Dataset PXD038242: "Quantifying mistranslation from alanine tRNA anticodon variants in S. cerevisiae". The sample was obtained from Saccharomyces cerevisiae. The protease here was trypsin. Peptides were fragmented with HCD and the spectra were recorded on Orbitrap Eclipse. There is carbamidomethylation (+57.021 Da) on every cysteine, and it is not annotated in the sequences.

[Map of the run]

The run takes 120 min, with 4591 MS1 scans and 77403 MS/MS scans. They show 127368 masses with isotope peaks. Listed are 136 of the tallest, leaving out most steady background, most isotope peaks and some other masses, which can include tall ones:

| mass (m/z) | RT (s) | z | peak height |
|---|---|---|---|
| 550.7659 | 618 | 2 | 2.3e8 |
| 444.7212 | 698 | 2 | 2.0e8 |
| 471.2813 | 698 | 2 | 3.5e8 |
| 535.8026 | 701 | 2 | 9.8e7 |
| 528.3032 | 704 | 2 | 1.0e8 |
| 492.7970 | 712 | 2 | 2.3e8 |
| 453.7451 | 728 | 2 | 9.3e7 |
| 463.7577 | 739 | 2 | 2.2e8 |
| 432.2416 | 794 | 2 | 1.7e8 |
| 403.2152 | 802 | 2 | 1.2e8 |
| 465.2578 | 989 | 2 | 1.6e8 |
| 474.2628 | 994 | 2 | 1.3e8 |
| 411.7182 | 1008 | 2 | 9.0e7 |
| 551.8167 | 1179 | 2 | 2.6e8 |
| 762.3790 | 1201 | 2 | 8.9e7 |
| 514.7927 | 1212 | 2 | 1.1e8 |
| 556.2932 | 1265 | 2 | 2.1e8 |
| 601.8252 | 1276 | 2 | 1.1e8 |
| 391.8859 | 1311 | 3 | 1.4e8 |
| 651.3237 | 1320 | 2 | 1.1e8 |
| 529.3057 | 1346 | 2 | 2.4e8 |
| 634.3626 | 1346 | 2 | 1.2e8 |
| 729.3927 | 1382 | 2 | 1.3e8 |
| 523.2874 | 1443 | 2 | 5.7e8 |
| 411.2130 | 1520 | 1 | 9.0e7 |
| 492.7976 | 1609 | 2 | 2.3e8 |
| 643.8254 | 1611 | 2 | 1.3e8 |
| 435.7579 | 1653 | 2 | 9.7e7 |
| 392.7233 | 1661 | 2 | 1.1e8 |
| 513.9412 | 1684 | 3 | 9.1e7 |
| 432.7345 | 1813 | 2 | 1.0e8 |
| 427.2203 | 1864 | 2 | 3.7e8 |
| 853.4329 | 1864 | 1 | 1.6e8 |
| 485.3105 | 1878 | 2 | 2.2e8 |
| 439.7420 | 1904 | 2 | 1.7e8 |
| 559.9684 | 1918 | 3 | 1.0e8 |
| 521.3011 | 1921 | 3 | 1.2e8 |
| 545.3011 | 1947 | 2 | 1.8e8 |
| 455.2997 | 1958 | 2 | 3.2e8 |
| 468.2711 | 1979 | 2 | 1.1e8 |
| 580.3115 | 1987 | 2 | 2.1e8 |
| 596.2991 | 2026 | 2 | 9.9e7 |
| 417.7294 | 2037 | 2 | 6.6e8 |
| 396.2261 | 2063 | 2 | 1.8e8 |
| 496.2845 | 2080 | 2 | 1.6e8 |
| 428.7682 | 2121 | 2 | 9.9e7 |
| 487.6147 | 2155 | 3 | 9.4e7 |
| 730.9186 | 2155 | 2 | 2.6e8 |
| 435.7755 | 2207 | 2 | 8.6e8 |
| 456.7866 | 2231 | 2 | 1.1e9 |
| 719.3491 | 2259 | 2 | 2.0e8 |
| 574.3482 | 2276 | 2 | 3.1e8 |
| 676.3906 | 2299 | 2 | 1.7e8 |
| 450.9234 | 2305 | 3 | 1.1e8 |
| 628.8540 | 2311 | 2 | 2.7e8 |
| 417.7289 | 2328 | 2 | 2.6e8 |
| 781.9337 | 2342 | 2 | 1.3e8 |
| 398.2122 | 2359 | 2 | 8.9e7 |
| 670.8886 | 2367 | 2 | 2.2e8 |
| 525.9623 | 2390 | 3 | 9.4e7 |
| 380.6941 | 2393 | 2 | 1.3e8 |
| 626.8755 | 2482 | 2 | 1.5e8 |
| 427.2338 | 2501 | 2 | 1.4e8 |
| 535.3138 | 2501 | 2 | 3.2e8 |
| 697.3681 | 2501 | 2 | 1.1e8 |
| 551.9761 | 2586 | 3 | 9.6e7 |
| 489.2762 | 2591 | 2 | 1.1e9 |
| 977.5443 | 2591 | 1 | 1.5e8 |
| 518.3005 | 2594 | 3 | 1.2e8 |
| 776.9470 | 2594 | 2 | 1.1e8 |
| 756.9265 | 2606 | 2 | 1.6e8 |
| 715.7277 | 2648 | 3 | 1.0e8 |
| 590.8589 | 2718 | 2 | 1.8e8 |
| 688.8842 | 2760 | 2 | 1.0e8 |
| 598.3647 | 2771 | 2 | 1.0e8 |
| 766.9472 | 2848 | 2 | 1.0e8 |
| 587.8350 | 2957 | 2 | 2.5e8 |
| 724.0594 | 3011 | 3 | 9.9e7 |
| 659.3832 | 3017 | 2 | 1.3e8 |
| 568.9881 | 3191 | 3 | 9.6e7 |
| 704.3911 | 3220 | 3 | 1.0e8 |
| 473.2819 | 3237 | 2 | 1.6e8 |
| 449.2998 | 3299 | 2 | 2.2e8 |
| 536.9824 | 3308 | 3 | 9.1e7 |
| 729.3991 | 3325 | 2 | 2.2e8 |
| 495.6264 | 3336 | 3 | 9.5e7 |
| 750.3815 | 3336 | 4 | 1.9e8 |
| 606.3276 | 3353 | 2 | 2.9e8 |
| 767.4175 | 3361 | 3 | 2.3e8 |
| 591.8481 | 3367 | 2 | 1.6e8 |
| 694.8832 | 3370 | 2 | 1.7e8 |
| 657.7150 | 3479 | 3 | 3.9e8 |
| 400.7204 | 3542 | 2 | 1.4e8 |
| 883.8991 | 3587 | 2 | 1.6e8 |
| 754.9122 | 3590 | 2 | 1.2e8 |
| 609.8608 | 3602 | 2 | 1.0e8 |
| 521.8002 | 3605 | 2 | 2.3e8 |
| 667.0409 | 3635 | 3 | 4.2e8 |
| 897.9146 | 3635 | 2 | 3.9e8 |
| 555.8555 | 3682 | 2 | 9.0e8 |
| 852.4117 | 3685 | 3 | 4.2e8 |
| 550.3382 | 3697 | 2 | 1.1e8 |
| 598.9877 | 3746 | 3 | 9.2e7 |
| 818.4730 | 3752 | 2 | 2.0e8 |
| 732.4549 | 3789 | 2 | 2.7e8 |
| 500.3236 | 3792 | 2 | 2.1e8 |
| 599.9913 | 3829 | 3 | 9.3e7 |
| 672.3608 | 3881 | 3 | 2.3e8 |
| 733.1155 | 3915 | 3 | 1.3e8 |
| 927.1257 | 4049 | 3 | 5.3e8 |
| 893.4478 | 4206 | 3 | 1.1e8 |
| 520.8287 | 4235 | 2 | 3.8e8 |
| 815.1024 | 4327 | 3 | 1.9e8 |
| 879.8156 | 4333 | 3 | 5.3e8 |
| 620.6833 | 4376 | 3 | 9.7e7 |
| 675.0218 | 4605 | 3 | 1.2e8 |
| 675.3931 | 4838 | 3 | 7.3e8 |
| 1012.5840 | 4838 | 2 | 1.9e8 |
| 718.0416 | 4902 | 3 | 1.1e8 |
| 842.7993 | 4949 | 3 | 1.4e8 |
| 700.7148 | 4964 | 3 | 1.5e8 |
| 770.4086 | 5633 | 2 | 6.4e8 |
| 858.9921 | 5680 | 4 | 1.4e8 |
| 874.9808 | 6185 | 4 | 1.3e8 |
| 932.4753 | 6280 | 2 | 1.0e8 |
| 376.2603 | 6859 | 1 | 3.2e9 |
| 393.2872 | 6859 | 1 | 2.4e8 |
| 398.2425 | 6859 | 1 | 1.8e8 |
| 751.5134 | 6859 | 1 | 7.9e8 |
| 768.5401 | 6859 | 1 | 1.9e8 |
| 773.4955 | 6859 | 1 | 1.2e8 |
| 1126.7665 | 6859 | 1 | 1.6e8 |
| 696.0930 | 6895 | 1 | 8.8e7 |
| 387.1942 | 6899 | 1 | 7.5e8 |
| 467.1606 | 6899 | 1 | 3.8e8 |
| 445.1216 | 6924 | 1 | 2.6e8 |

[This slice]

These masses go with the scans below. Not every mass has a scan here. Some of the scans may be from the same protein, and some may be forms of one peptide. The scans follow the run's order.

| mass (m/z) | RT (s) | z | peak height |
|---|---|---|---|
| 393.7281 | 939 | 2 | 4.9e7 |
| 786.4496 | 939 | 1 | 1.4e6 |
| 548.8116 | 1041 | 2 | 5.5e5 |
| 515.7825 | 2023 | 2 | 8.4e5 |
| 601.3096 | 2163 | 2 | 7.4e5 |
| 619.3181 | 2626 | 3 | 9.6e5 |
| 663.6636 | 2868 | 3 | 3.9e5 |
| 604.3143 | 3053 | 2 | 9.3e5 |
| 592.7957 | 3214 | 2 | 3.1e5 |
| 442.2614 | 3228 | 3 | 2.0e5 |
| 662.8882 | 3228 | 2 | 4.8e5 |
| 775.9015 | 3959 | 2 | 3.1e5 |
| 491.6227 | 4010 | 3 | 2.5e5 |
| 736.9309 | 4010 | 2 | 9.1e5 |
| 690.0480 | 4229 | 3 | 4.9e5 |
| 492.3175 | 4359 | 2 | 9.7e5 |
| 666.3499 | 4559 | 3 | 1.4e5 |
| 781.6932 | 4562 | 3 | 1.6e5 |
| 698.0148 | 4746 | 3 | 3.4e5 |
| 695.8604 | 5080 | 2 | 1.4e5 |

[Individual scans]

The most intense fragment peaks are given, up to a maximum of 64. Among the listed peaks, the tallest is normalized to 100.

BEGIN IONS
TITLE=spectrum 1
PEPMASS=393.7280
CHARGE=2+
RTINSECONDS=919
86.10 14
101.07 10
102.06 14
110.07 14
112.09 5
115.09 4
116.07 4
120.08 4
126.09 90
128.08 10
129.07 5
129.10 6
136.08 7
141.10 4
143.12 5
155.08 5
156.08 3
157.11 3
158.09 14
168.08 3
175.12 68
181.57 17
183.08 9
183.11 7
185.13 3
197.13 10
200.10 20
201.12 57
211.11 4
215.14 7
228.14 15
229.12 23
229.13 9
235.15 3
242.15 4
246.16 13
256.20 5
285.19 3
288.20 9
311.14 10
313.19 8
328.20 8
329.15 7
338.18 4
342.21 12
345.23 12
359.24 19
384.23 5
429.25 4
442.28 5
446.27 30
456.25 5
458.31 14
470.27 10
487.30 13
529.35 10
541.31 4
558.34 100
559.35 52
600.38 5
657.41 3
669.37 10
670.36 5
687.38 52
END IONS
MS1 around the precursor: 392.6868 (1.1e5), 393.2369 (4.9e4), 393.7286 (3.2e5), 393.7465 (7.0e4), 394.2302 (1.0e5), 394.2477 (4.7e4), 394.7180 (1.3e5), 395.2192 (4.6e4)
What each peak is: 175.12 -> y1 +R | 246.16 -> y2 +A | 359.24 -> y3 +L | 487.30 -> y4 +Q | 558.34 -> y5 +A | 687.38 -> y6 +E | 229.12 -> b2 +VE | 157.11 -> y1-H2O | 158.09 -> y1-NH3 | 229.13 -> y2-NH3 | 342.21 -> y3-NH3 | 470.27 -> y4-NH3 | 541.31 -> y5-NH3 | 669.37 -> y6-H2O | 670.36 -> y6-NH3 | 211.11 -> b2-H2O | 201.12 -> a2 | 185.13 -> int LA | 200.10 -> int AQ | 242.15 -> int QL | 311.14 -> int EAQ-H2O | 313.19 -> int AQL | 329.15 -> int EAQ | 86.10 -> immonium L/I | 101.07 -> immonium Q | 102.06 -> immonium E | 112.09 -> immonium R-NH3
Potential peptides:
#1 VEAQLAR (98%)

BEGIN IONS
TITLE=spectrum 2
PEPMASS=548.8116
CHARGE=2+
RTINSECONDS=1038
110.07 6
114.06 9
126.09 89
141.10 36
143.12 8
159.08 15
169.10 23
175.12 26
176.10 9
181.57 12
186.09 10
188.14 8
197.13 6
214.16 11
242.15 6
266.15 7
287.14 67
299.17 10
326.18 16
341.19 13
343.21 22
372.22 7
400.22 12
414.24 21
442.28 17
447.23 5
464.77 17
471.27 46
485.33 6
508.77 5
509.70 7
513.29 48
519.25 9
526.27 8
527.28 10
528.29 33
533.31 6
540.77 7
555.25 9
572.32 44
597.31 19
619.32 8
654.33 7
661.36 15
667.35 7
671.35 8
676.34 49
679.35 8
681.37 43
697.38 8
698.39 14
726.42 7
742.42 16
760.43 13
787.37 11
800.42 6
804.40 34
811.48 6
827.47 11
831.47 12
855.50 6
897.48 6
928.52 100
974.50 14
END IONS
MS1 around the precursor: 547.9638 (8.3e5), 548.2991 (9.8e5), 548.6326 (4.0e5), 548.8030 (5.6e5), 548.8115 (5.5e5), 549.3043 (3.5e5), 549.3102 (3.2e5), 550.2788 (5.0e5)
What each peak is: 175.12 -> y1 +R | 533.31 -> y4 +TSK(ac) | 661.36 -> y5 +Q | 760.43 -> y6 +V | 831.47 -> y7 +A | 928.52 -> y8 +P | 464.77 -> y8++ | 513.29 -> y9++ +P | 169.10 -> b2 +AP | 266.15 -> b3 +P | 414.24 -> y3-H2O | 742.42 -> y6-H2O | 141.10 -> a2 | 299.17 -> int AVQ | 400.22 -> int AVQT | 126.09 -> immonium K(ac)-NH3 | 143.12 -> immonium K(ac)
Potential peptides:
#1 APPAVQTSK(ac)R (99%)

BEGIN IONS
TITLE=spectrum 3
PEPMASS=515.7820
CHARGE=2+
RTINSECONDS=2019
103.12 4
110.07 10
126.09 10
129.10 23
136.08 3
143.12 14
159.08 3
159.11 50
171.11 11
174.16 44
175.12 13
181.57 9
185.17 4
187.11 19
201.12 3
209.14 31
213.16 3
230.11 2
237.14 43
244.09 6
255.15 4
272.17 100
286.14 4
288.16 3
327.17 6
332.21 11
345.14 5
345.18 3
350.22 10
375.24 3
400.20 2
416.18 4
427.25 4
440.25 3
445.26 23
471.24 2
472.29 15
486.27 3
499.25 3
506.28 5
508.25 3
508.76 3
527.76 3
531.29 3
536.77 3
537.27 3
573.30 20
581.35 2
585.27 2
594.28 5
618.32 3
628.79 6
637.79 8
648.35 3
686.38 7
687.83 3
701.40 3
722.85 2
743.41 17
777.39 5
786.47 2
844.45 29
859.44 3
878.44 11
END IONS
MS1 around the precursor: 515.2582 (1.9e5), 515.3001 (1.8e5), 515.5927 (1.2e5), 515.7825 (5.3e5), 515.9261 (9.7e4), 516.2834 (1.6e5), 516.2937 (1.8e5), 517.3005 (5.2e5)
What each peak is: 175.12 -> y1 +R | 272.17 -> y2 +P | 486.27 -> y4 +VD | 573.30 -> y5 +S | 686.38 -> y6 +L | 743.41 -> y7 +G | 844.45 -> y8 +T | 187.11 -> b2 +SV | 288.16 -> b3 +T | 345.18 -> b4 +G | 255.15 -> y2-NH3 | 327.17 -> b4-H2O | 440.25 -> b5-H2O | 159.11 -> a2 | 143.12 -> int GL-CO | 159.08 -> int TG | 171.11 -> int GL | 201.12 -> int VT
Potential peptides:
#1 SVTGLSVDPR (99%)

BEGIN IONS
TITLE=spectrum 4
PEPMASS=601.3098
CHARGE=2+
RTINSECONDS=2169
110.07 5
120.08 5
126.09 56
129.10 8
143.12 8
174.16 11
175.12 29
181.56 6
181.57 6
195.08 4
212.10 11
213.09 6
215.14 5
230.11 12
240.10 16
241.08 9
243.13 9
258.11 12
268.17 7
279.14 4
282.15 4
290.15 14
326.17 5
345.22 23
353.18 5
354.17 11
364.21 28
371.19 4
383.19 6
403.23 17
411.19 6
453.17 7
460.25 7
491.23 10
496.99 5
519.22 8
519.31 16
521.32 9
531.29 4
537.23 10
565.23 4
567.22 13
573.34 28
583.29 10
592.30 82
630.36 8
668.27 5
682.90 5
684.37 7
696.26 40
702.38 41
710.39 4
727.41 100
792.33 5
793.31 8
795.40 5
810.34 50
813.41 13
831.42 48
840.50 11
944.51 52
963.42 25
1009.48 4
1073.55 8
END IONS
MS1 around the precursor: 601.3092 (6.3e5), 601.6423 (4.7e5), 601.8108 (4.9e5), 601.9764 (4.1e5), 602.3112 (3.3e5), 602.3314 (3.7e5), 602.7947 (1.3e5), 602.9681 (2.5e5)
What each peak is: 175.12 -> y1 +R | 290.15 -> y2 +D | 403.23 -> y3 +L | 573.34 -> y4 +K(ac) | 702.38 -> y5 +E | 831.42 -> y6 +E | 944.51 -> y7 +L | 1073.55 -> y8 +E | 258.11 -> b2 +QE | 371.19 -> b3 +L | 684.37 -> y5-H2O | 813.41 -> y6-H2O | 240.10 -> b2-H2O | 241.08 -> b2-NH3 | 353.18 -> b3-H2O | 354.17 -> b3-NH3 | 1009.48 -> b8-H2O | 230.11 -> a2 | 592.30 -> p-H2O++ | 215.14 -> int EL-CO | 243.13 -> int EL | 126.09 -> immonium K(ac)-NH3 | 143.12 -> immonium K(ac)
Potential peptides:
#1 QELEEK(ac)LDR (99%)

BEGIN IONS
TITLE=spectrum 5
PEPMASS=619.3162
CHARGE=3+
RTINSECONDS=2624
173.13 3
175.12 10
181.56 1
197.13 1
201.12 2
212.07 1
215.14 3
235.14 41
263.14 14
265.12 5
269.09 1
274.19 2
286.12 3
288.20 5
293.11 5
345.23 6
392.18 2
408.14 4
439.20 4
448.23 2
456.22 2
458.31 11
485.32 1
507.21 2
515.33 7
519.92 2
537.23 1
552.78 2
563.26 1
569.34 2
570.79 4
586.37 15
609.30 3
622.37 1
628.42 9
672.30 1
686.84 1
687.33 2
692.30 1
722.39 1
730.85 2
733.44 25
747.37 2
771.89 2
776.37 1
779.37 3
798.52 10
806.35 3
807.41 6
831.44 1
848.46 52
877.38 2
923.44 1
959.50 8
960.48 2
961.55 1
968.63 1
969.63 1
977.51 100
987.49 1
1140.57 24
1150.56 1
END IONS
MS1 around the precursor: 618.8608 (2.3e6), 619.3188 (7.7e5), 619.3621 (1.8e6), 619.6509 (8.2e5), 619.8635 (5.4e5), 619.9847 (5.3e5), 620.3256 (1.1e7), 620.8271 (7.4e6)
What each peak is: 175.12 -> y1 +R | 448.23 -> y3 +WS | 563.26 -> y4 +D | 692.30 -> y5 +E | 806.35 -> y6 +N | 877.38 -> y7 +A | 439.20 -> y7++ | 686.84 -> y11++ | 771.89 -> y12++ +K(ac) | 807.41 -> y13++ +A | 622.37 -> b5-H2O | 848.46 -> b7-H2O | 961.55 -> b8-H2O | 215.14 -> a2 | 687.33 -> y11++ iso1
Potential peptides:
#1 ELAK(ac)RPELANEDWSR (99%)

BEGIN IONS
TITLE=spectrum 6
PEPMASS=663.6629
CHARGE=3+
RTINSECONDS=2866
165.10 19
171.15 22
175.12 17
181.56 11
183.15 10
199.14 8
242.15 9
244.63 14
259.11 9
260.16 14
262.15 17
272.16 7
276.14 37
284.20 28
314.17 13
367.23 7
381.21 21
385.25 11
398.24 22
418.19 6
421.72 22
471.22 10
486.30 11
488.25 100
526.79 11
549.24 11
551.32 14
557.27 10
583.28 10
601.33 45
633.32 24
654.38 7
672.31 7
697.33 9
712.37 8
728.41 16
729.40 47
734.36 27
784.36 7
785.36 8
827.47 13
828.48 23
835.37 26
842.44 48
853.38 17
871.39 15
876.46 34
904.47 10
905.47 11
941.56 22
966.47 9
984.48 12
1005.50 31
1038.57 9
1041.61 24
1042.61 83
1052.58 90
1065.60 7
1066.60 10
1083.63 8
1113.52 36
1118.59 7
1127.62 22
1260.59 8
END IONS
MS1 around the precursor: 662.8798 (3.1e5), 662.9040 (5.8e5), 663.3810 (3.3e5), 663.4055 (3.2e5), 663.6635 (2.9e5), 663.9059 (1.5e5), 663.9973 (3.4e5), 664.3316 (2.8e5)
What each peak is: 175.12 -> y1 +R | 262.15 -> y2 +S | 488.25 -> y4 +PE | 244.63 -> y4++ | 601.33 -> y5 +L | 729.40 -> y6 +Q | 876.46 -> y7 +F | 1005.50 -> y8 +E | 1118.59 -> y9 +L | 583.28 -> b5 | 697.33 -> b6 +N | 784.36 -> b7 +S | 871.39 -> b8 +S | 984.48 -> b9 +L | 1113.52 -> b10 +E | 557.27 -> b10++ | 1260.59 -> b11 +F | 471.22 -> y4-NH3 | 712.37 -> y6-NH3 | 853.38 -> b8-H2O | 966.47 -> b9-H2O
Potential peptides:
#1 TSSHK(ac)NSSLEFQLPESR (98%)

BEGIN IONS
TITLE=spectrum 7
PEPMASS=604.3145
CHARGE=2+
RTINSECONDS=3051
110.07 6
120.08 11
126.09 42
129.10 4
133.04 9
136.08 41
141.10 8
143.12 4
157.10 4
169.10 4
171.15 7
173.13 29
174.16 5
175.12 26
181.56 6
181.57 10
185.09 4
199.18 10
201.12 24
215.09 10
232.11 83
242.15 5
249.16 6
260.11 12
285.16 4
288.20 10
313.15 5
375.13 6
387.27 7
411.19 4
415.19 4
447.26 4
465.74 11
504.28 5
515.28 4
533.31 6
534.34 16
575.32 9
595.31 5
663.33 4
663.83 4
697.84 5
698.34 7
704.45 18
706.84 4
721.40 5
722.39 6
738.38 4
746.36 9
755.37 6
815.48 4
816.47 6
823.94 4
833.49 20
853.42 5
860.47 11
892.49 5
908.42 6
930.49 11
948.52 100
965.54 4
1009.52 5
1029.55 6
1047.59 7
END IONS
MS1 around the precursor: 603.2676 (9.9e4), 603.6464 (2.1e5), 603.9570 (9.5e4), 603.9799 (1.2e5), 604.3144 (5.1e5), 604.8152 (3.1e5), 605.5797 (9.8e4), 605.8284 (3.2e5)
What each peak is: 175.12 -> y1 +R | 288.20 -> y2 +I | 387.27 -> y3 +V | 534.34 -> y4 +F | 704.45 -> y5 +K(ac) | 833.49 -> y6 +E | 948.52 -> y7 +D | 1047.59 -> y8 +V | 260.11 -> b2 +CV | 375.13 -> b3 +D | 815.48 -> y6-H2O | 816.47 -> y6-NH3 | 133.04 -> a1 | 232.11 -> a2 | 595.31 -> p-H2O++ | 415.19 -> int DEK(ac) | 120.08 -> immonium F | 126.09 -> immonium K(ac)-NH3 | 143.12 -> immonium K(ac)
Potential peptides:
#1 CVDEK(ac)FVIR (99%)

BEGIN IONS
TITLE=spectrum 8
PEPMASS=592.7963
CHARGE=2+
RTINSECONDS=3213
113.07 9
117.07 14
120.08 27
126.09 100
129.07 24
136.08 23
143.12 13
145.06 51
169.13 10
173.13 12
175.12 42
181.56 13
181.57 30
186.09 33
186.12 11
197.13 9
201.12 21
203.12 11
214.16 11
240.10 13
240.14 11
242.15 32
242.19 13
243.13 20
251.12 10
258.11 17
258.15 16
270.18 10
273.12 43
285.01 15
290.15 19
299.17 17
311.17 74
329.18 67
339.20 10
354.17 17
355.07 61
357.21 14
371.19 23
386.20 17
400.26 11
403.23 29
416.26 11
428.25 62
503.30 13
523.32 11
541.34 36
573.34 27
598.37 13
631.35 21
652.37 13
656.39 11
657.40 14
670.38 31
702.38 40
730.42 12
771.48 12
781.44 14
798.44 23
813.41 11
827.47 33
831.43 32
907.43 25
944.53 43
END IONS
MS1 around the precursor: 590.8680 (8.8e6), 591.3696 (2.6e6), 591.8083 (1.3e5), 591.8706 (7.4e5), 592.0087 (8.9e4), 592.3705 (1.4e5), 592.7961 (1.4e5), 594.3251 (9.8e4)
Relative to scan 4, this peptide measures about 17.03 Da lighter. The peaks in common include scan 4's y1, y2, y3, y4, y5 and y6. Shifted by that mass: that scan's b3 to 354.17.
What each peak is: 175.12 -> y1 +R | 290.15 -> y2 +D | 403.23 -> y3 +L | 573.34 -> y4 +K(ac) | 702.38 -> y5 +E | 831.43 -> y6 +E | 354.17 -> b3 +(pyro)-QEL | 273.12 -> y2-NH3 | 386.20 -> y3-NH3 | 813.41 -> y6-H2O | 126.09 -> immonium K(ac)-NH3 | 143.12 -> immonium K(ac)
Potential peptides:
#1 (pyro)-QELEEK(ac)LDR (99%)

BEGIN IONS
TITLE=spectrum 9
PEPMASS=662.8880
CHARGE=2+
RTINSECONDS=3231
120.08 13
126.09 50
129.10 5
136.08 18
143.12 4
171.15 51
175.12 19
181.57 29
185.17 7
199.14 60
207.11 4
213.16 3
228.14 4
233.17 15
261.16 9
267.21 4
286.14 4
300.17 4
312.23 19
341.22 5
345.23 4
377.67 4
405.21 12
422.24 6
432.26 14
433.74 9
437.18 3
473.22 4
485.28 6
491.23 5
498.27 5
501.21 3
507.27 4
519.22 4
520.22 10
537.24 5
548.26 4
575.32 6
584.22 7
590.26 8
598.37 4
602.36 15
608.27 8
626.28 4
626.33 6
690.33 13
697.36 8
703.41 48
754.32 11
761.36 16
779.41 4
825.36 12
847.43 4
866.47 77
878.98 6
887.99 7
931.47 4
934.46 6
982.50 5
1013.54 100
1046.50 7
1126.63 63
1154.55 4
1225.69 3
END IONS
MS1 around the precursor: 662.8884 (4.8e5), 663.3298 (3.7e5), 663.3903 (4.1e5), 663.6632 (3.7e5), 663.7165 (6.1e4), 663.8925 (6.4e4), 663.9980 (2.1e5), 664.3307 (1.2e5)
What each peak is: 175.12 -> y1 +R | 345.23 -> y2 +K(ac) | 432.26 -> y3 +S | 602.36 -> y4 +K(ac) | 703.41 -> y5 +T | 866.47 -> y6 +Y | 433.74 -> y6++ | 1013.54 -> y7 +F | 507.27 -> y7++ | 1126.63 -> y8 +I | 1225.69 -> y9 +V | 199.14 -> b2 +VV | 312.23 -> b3 +I | 498.27 -> y7-H2O++ | 171.15 -> a2 | 185.17 -> int VI-CO | 213.16 -> int VI | 233.17 -> int IF-CO | 261.16 -> int IF | 120.08 -> immonium F | 126.09 -> immonium K(ac)-NH3 | 136.08 -> immonium Y | 143.12 -> immonium K(ac)
Potential peptides:
#1 VVIFYTK(ac)SK(ac)R (90%)

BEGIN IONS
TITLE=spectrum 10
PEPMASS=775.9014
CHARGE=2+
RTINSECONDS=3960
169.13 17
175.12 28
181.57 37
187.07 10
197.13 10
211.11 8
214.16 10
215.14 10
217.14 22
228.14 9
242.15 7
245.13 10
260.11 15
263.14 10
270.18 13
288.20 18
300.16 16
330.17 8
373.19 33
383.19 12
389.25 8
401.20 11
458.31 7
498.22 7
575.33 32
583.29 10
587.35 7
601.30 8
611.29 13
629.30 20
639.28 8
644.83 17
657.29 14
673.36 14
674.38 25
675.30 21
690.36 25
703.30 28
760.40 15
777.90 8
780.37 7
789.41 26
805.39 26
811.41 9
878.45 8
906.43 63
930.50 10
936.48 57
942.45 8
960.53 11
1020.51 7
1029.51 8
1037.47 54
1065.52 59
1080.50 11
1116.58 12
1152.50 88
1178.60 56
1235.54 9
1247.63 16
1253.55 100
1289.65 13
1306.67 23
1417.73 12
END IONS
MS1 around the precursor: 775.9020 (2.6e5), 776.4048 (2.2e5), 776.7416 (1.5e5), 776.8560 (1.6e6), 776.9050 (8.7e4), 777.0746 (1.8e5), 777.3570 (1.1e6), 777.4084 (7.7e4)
What each peak is: 175.12 -> y1 +R | 288.20 -> y2 +L | 458.31 -> y3 +K(ac) | 587.35 -> y4 +E | 674.38 -> y5 +S | 789.41 -> y6 +D | 936.48 -> y7 +F | 1065.52 -> y8 +E | 1178.60 -> y9 +L | 1306.67 -> y10 +Q | 245.13 -> b2 +IM | 373.19 -> b3 +Q | 1289.65 -> y10-NH3 | 644.83 -> y10-H2O++ | 217.14 -> a2
Potential peptides:
#1 IMQLEFDSEK(ac)LR (99%)
Likely also present: ADITDMTDDWTIR (2+), giving 187.07 -> b2 | 300.16 -> b3 | 389.25 -> y3 | 401.20 -> b4 | 575.33 -> y4 | 690.36 -> y5 | 805.39 -> y6 | 906.43 -> y7 | 1037.47 -> y8 | 1152.50 -> y9 | 1253.55 -> y10

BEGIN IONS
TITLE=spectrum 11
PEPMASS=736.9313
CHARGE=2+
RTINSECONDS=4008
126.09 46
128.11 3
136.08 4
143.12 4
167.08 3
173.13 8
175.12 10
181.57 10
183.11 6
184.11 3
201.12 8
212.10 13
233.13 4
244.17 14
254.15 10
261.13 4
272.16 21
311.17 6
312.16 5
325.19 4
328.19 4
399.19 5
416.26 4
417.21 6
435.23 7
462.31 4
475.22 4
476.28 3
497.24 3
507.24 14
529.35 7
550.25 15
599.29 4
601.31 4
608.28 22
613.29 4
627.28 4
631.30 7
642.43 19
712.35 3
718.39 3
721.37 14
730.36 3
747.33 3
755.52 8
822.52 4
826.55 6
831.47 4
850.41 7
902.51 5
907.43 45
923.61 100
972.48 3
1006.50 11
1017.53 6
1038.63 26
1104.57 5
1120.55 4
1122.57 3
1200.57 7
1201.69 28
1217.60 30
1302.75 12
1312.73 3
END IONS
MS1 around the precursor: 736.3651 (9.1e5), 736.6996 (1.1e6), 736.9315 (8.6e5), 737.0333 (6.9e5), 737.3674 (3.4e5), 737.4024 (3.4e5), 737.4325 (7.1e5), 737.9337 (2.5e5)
What each peak is: 175.12 -> y1 +R | 416.26 -> y3 +K(ac)A | 529.35 -> y4 +L | 642.43 -> y5 +I | 755.52 -> y6 +I | 826.55 -> y7 +A | 923.61 -> y8 +P | 462.31 -> y8++ | 1038.63 -> y9 +D | 1201.69 -> y10 +Y | 1302.75 -> y11 +T | 272.16 -> b2 +K(ac)T | 435.23 -> b3 +Y | 550.25 -> b4 +D | 254.15 -> b2-H2O | 417.21 -> b3-H2O | 143.12 -> a1 | 244.17 -> a2 | 126.09 -> immonium K(ac)-NH3 | 136.08 -> immonium Y
Potential peptides:
#1 K(ac)TYDPAIILK(ac)AR (90%)

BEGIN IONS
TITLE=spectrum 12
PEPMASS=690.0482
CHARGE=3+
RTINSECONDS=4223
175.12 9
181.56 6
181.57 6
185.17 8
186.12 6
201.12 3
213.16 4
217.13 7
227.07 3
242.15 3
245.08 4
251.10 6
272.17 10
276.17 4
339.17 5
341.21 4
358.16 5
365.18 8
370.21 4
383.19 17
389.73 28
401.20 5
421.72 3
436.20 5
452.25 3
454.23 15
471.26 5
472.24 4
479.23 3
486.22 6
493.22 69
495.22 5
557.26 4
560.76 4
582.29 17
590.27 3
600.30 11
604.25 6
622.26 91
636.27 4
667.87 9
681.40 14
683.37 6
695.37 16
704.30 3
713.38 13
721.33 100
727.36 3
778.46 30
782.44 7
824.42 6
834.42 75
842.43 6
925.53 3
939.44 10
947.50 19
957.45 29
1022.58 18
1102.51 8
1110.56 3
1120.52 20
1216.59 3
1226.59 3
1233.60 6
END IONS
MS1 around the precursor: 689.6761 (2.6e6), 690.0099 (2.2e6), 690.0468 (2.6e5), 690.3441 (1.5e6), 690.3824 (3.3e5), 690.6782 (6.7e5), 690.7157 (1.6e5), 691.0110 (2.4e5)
What each peak is: 175.12 -> y1 +R | 272.17 -> y2 +P | 681.40 -> y6 | 341.21 -> y6++ | 778.46 -> y7 +P | 389.73 -> y7++ | 925.53 -> y8 +F | 1022.58 -> y9 +P | 683.37 -> b5 | 782.44 -> b6 +V | 186.12 -> a2
Potential peptides:
#1 NVEK(ac)K(ac)VYTPFPPAQLPR (85%)

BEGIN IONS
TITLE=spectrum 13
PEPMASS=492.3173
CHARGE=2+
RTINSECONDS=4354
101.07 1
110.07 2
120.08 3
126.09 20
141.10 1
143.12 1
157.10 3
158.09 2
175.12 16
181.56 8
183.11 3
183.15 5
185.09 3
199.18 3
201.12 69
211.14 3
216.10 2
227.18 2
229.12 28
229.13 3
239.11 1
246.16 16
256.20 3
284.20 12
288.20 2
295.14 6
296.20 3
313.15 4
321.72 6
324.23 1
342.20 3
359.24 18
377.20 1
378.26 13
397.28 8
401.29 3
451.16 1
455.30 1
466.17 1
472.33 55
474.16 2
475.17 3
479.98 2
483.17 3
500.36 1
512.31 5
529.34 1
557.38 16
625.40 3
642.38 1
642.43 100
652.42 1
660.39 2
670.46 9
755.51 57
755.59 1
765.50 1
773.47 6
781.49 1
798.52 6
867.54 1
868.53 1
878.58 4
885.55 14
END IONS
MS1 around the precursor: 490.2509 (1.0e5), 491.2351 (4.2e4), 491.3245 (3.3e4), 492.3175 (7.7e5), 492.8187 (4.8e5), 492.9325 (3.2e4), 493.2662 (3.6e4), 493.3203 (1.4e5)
What each peak is: 175.12 -> y1 +R | 246.16 -> y2 +A | 359.24 -> y3 +L | 472.33 -> y4 +L | 642.43 -> y5 +K(ac) | 321.72 -> y5++ | 755.51 -> y6 +I | 378.26 -> y6++ | 229.12 -> b2 +DL | 342.20 -> b3 +I | 512.31 -> b4 +K(ac) | 158.09 -> y1-NH3 | 229.13 -> y2-NH3 | 455.30 -> y4-NH3 | 201.12 -> a2 | 199.18 -> int LI-CO | 227.18 -> int LI | 256.20 -> int IK(ac)-CO | 284.20 -> int IK(ac) | 397.28 -> int LIK(ac) | 126.09 -> immonium K(ac)-NH3 | 143.12 -> immonium K(ac)
Potential peptides:
#1 DLIK(ac)LLAR (99%)

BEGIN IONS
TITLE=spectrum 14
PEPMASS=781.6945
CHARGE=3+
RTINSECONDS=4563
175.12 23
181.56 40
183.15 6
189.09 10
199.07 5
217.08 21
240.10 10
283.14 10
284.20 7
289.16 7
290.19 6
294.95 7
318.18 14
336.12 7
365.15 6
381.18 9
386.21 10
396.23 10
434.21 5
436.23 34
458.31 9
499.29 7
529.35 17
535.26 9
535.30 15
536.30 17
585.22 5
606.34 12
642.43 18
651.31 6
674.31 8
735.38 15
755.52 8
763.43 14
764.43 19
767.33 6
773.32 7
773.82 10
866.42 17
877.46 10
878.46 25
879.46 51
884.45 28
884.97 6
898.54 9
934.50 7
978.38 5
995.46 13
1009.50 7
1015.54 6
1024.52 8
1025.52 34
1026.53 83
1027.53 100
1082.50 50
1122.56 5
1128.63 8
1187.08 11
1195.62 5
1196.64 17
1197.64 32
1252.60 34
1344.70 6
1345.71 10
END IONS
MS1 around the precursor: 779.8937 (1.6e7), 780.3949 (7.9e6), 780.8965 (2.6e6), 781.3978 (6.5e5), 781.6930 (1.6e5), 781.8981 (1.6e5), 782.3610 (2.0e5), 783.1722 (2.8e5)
What each peak is: 175.12 -> y1 +R | 436.23 -> y3 +NF | 606.34 -> y4 +K(ac) | 735.38 -> y5 +E | 866.42 -> y6 +M | 995.46 -> y7 +E | 1082.50 -> y8 +S | 1252.60 -> y9 +K(ac) | 978.38 -> b8 | 240.10 -> b2-H2O | 585.22 -> b5-H2O
Potential peptides:
#1 EQSEEFNNIK(ac)SEMEK(ac)NFR (90%)

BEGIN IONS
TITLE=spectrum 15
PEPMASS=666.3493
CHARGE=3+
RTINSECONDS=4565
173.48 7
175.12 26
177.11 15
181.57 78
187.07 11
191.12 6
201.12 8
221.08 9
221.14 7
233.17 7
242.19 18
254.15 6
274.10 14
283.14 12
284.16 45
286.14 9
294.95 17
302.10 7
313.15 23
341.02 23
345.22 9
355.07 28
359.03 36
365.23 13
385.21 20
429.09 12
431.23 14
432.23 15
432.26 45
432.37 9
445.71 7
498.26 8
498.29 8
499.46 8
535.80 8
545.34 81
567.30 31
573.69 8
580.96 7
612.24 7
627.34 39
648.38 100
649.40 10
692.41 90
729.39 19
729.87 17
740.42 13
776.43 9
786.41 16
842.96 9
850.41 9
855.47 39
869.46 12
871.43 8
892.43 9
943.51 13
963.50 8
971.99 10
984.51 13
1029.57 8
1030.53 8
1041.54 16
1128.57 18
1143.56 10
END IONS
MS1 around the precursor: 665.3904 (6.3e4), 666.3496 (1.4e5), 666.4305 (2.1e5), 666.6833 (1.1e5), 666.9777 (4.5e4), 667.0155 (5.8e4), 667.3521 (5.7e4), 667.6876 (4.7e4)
What each peak is: 175.12 -> y1 +R | 345.22 -> y2 +K(ac) | 432.26 -> y3 +S | 545.34 -> y4 +L | 692.41 -> y5 +F | 855.47 -> y6 +Y | 1041.54 -> y8 +GE | 1128.57 -> y9 +S | 385.21 -> b3 +K(ac)VD | 498.29 -> b4 +L | 627.34 -> b5 +E | 740.42 -> b6 +I | 869.46 -> b7 +E | 498.26 -> b9-H2O++ | 242.19 -> a2 | 274.10 -> int ESG
Potential peptides:
#1 K(ac)VDLEIESGEYFLSK(ac)R (90%)

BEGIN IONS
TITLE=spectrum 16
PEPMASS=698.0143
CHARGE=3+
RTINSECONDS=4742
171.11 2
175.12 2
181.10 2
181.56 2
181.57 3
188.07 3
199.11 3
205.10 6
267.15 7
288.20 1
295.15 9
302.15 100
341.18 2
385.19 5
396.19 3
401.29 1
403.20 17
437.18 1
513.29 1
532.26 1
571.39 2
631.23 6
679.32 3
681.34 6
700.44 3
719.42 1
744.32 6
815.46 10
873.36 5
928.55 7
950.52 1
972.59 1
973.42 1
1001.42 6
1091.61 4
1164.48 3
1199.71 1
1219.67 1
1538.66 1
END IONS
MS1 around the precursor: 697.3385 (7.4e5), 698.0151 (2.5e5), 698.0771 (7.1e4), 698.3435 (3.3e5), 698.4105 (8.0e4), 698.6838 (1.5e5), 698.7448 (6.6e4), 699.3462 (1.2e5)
What each peak is: 175.12 -> y1 +R | 288.20 -> y2 +L | 401.29 -> y3 +I | 571.39 -> y4 +K(ac) | 700.44 -> y5 +E | 815.46 -> y6 +D | 928.55 -> y7 +L | 1091.61 -> y8 +Y | 1219.67 -> y9 +Q | 631.23 -> b5 | 744.32 -> b6 +L | 873.36 -> b7 +E | 437.18 -> b7++ | 1001.42 -> b8 +Q | 1164.48 -> b9 +Y | 973.42 -> a8
Potential peptides:
#1 RDEDDLEQYLDEK(ac)ILR (99%)

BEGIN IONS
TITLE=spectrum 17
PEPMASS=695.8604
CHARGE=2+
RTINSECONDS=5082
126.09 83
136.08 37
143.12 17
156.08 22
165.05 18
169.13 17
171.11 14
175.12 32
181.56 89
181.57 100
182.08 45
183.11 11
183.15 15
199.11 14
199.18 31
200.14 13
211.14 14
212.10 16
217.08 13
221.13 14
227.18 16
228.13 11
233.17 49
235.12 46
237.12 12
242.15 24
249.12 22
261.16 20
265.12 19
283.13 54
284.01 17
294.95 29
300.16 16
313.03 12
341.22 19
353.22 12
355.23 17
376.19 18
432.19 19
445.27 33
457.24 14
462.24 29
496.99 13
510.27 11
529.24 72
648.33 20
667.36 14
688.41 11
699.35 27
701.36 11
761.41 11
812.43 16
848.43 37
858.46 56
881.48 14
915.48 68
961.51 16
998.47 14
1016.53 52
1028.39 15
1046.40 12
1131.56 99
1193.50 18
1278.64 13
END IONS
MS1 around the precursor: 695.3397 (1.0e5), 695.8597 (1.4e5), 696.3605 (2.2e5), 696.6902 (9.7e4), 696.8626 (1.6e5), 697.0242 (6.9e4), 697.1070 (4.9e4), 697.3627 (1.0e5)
What each peak is: 182.08 -> y1 +Y | 283.13 -> y2 +T | 227.18 -> b2 +IL | 355.23 -> b3 +Q | 688.41 -> b5 +YK(ac) | 848.43 -> b6 +C | 961.51 -> b7 +I | 265.12 -> y2-H2O | 199.18 -> a2 | 126.09 -> immonium K(ac)-NH3 | 136.08 -> immonium Y | 143.12 -> immonium K(ac)
Potential peptides:
#1 ILQYK(ac)CIFTY (95%)
Likely also present: LFDTGPLWTWR (2+), giving 175.12 -> y1 | 261.16 -> b2 | 376.19 -> b3 | 462.24 -> y3 | 648.33 -> y4 | 761.41 -> y5 | 858.46 -> y6 | 915.48 -> y7 | 1016.53 -> y8 | 1131.56 -> y9 | 1278.64 -> y10

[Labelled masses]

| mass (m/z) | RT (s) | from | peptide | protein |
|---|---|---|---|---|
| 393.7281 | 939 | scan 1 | VEAQLAR | SPN1 |
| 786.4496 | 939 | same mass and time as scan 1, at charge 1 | VEAQLAR | SPN1 |
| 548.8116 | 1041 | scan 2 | APPAVQTSK(ac)R | ARP8 |
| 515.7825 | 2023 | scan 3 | SVTGLSVDPR | ARP8 |
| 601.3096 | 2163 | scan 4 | QELEEK(ac)LDR | SPN1 |
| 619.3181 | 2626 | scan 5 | ELAK(ac)RPELANEDWSR | KRR1 |
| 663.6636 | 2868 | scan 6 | TSSHK(ac)NSSLEFQLPESR | ARP8 |
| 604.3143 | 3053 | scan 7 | CVDEK(ac)FVIR | ARP8 |
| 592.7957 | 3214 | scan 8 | (pyro)-QELEEK(ac)LDR | SPN1 |
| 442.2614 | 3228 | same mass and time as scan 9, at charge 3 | VVIFYTK(ac)SK(ac)R | SPN1 |
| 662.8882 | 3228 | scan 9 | VVIFYTK(ac)SK(ac)R | SPN1 |
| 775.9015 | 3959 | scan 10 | IMQLEFDSEK(ac)LR | SPN1 |
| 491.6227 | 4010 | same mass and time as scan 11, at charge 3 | K(ac)TYDPAIILK(ac)AR | KRR1 |
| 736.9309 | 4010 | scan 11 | K(ac)TYDPAIILK(ac)AR | KRR1 |
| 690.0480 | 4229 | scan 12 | NVEK(ac)K(ac)VYTPFPPAQLPR | KRR1 |
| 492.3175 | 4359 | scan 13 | DLIK(ac)LLAR | KRR1 |
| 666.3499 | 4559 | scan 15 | K(ac)VDLEIESGEYFLSK(ac)R | KRR1 |
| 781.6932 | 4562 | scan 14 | EQSEEFNNIK(ac)SEMEK(ac)NFR | ARP8 |
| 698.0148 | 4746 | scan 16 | RDEDDLEQYLDEK(ac)ILR | SPN1 |
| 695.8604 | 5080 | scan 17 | ILQYK(ac)CIFTY | ARP8 |

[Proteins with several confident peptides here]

- Scans 1, 4, 8, 9, 10 and 16: 5 peptides of Transcription factor SPN1 (SPN1, Q06505). These scans cover residues 125-133, 145-160, 264-280 and 305-316 of its 410 residues.
- Scans 2, 3, 6, 7, 14 and 17: 6 peptides of Actin-like protein ARP8 (ARP8, Q12386). These scans cover residues 65-74, 124-133, 318-335, 392-400, 622-638 and 872-881 of its 881 residues.
- Scans 5, 11, 12, 13 and 15: 5 peptides of KRR1 small subunit processome component (KRR1, P25586). These scans cover residues 87-106, 208-222 and 242-274 of its 316 residues.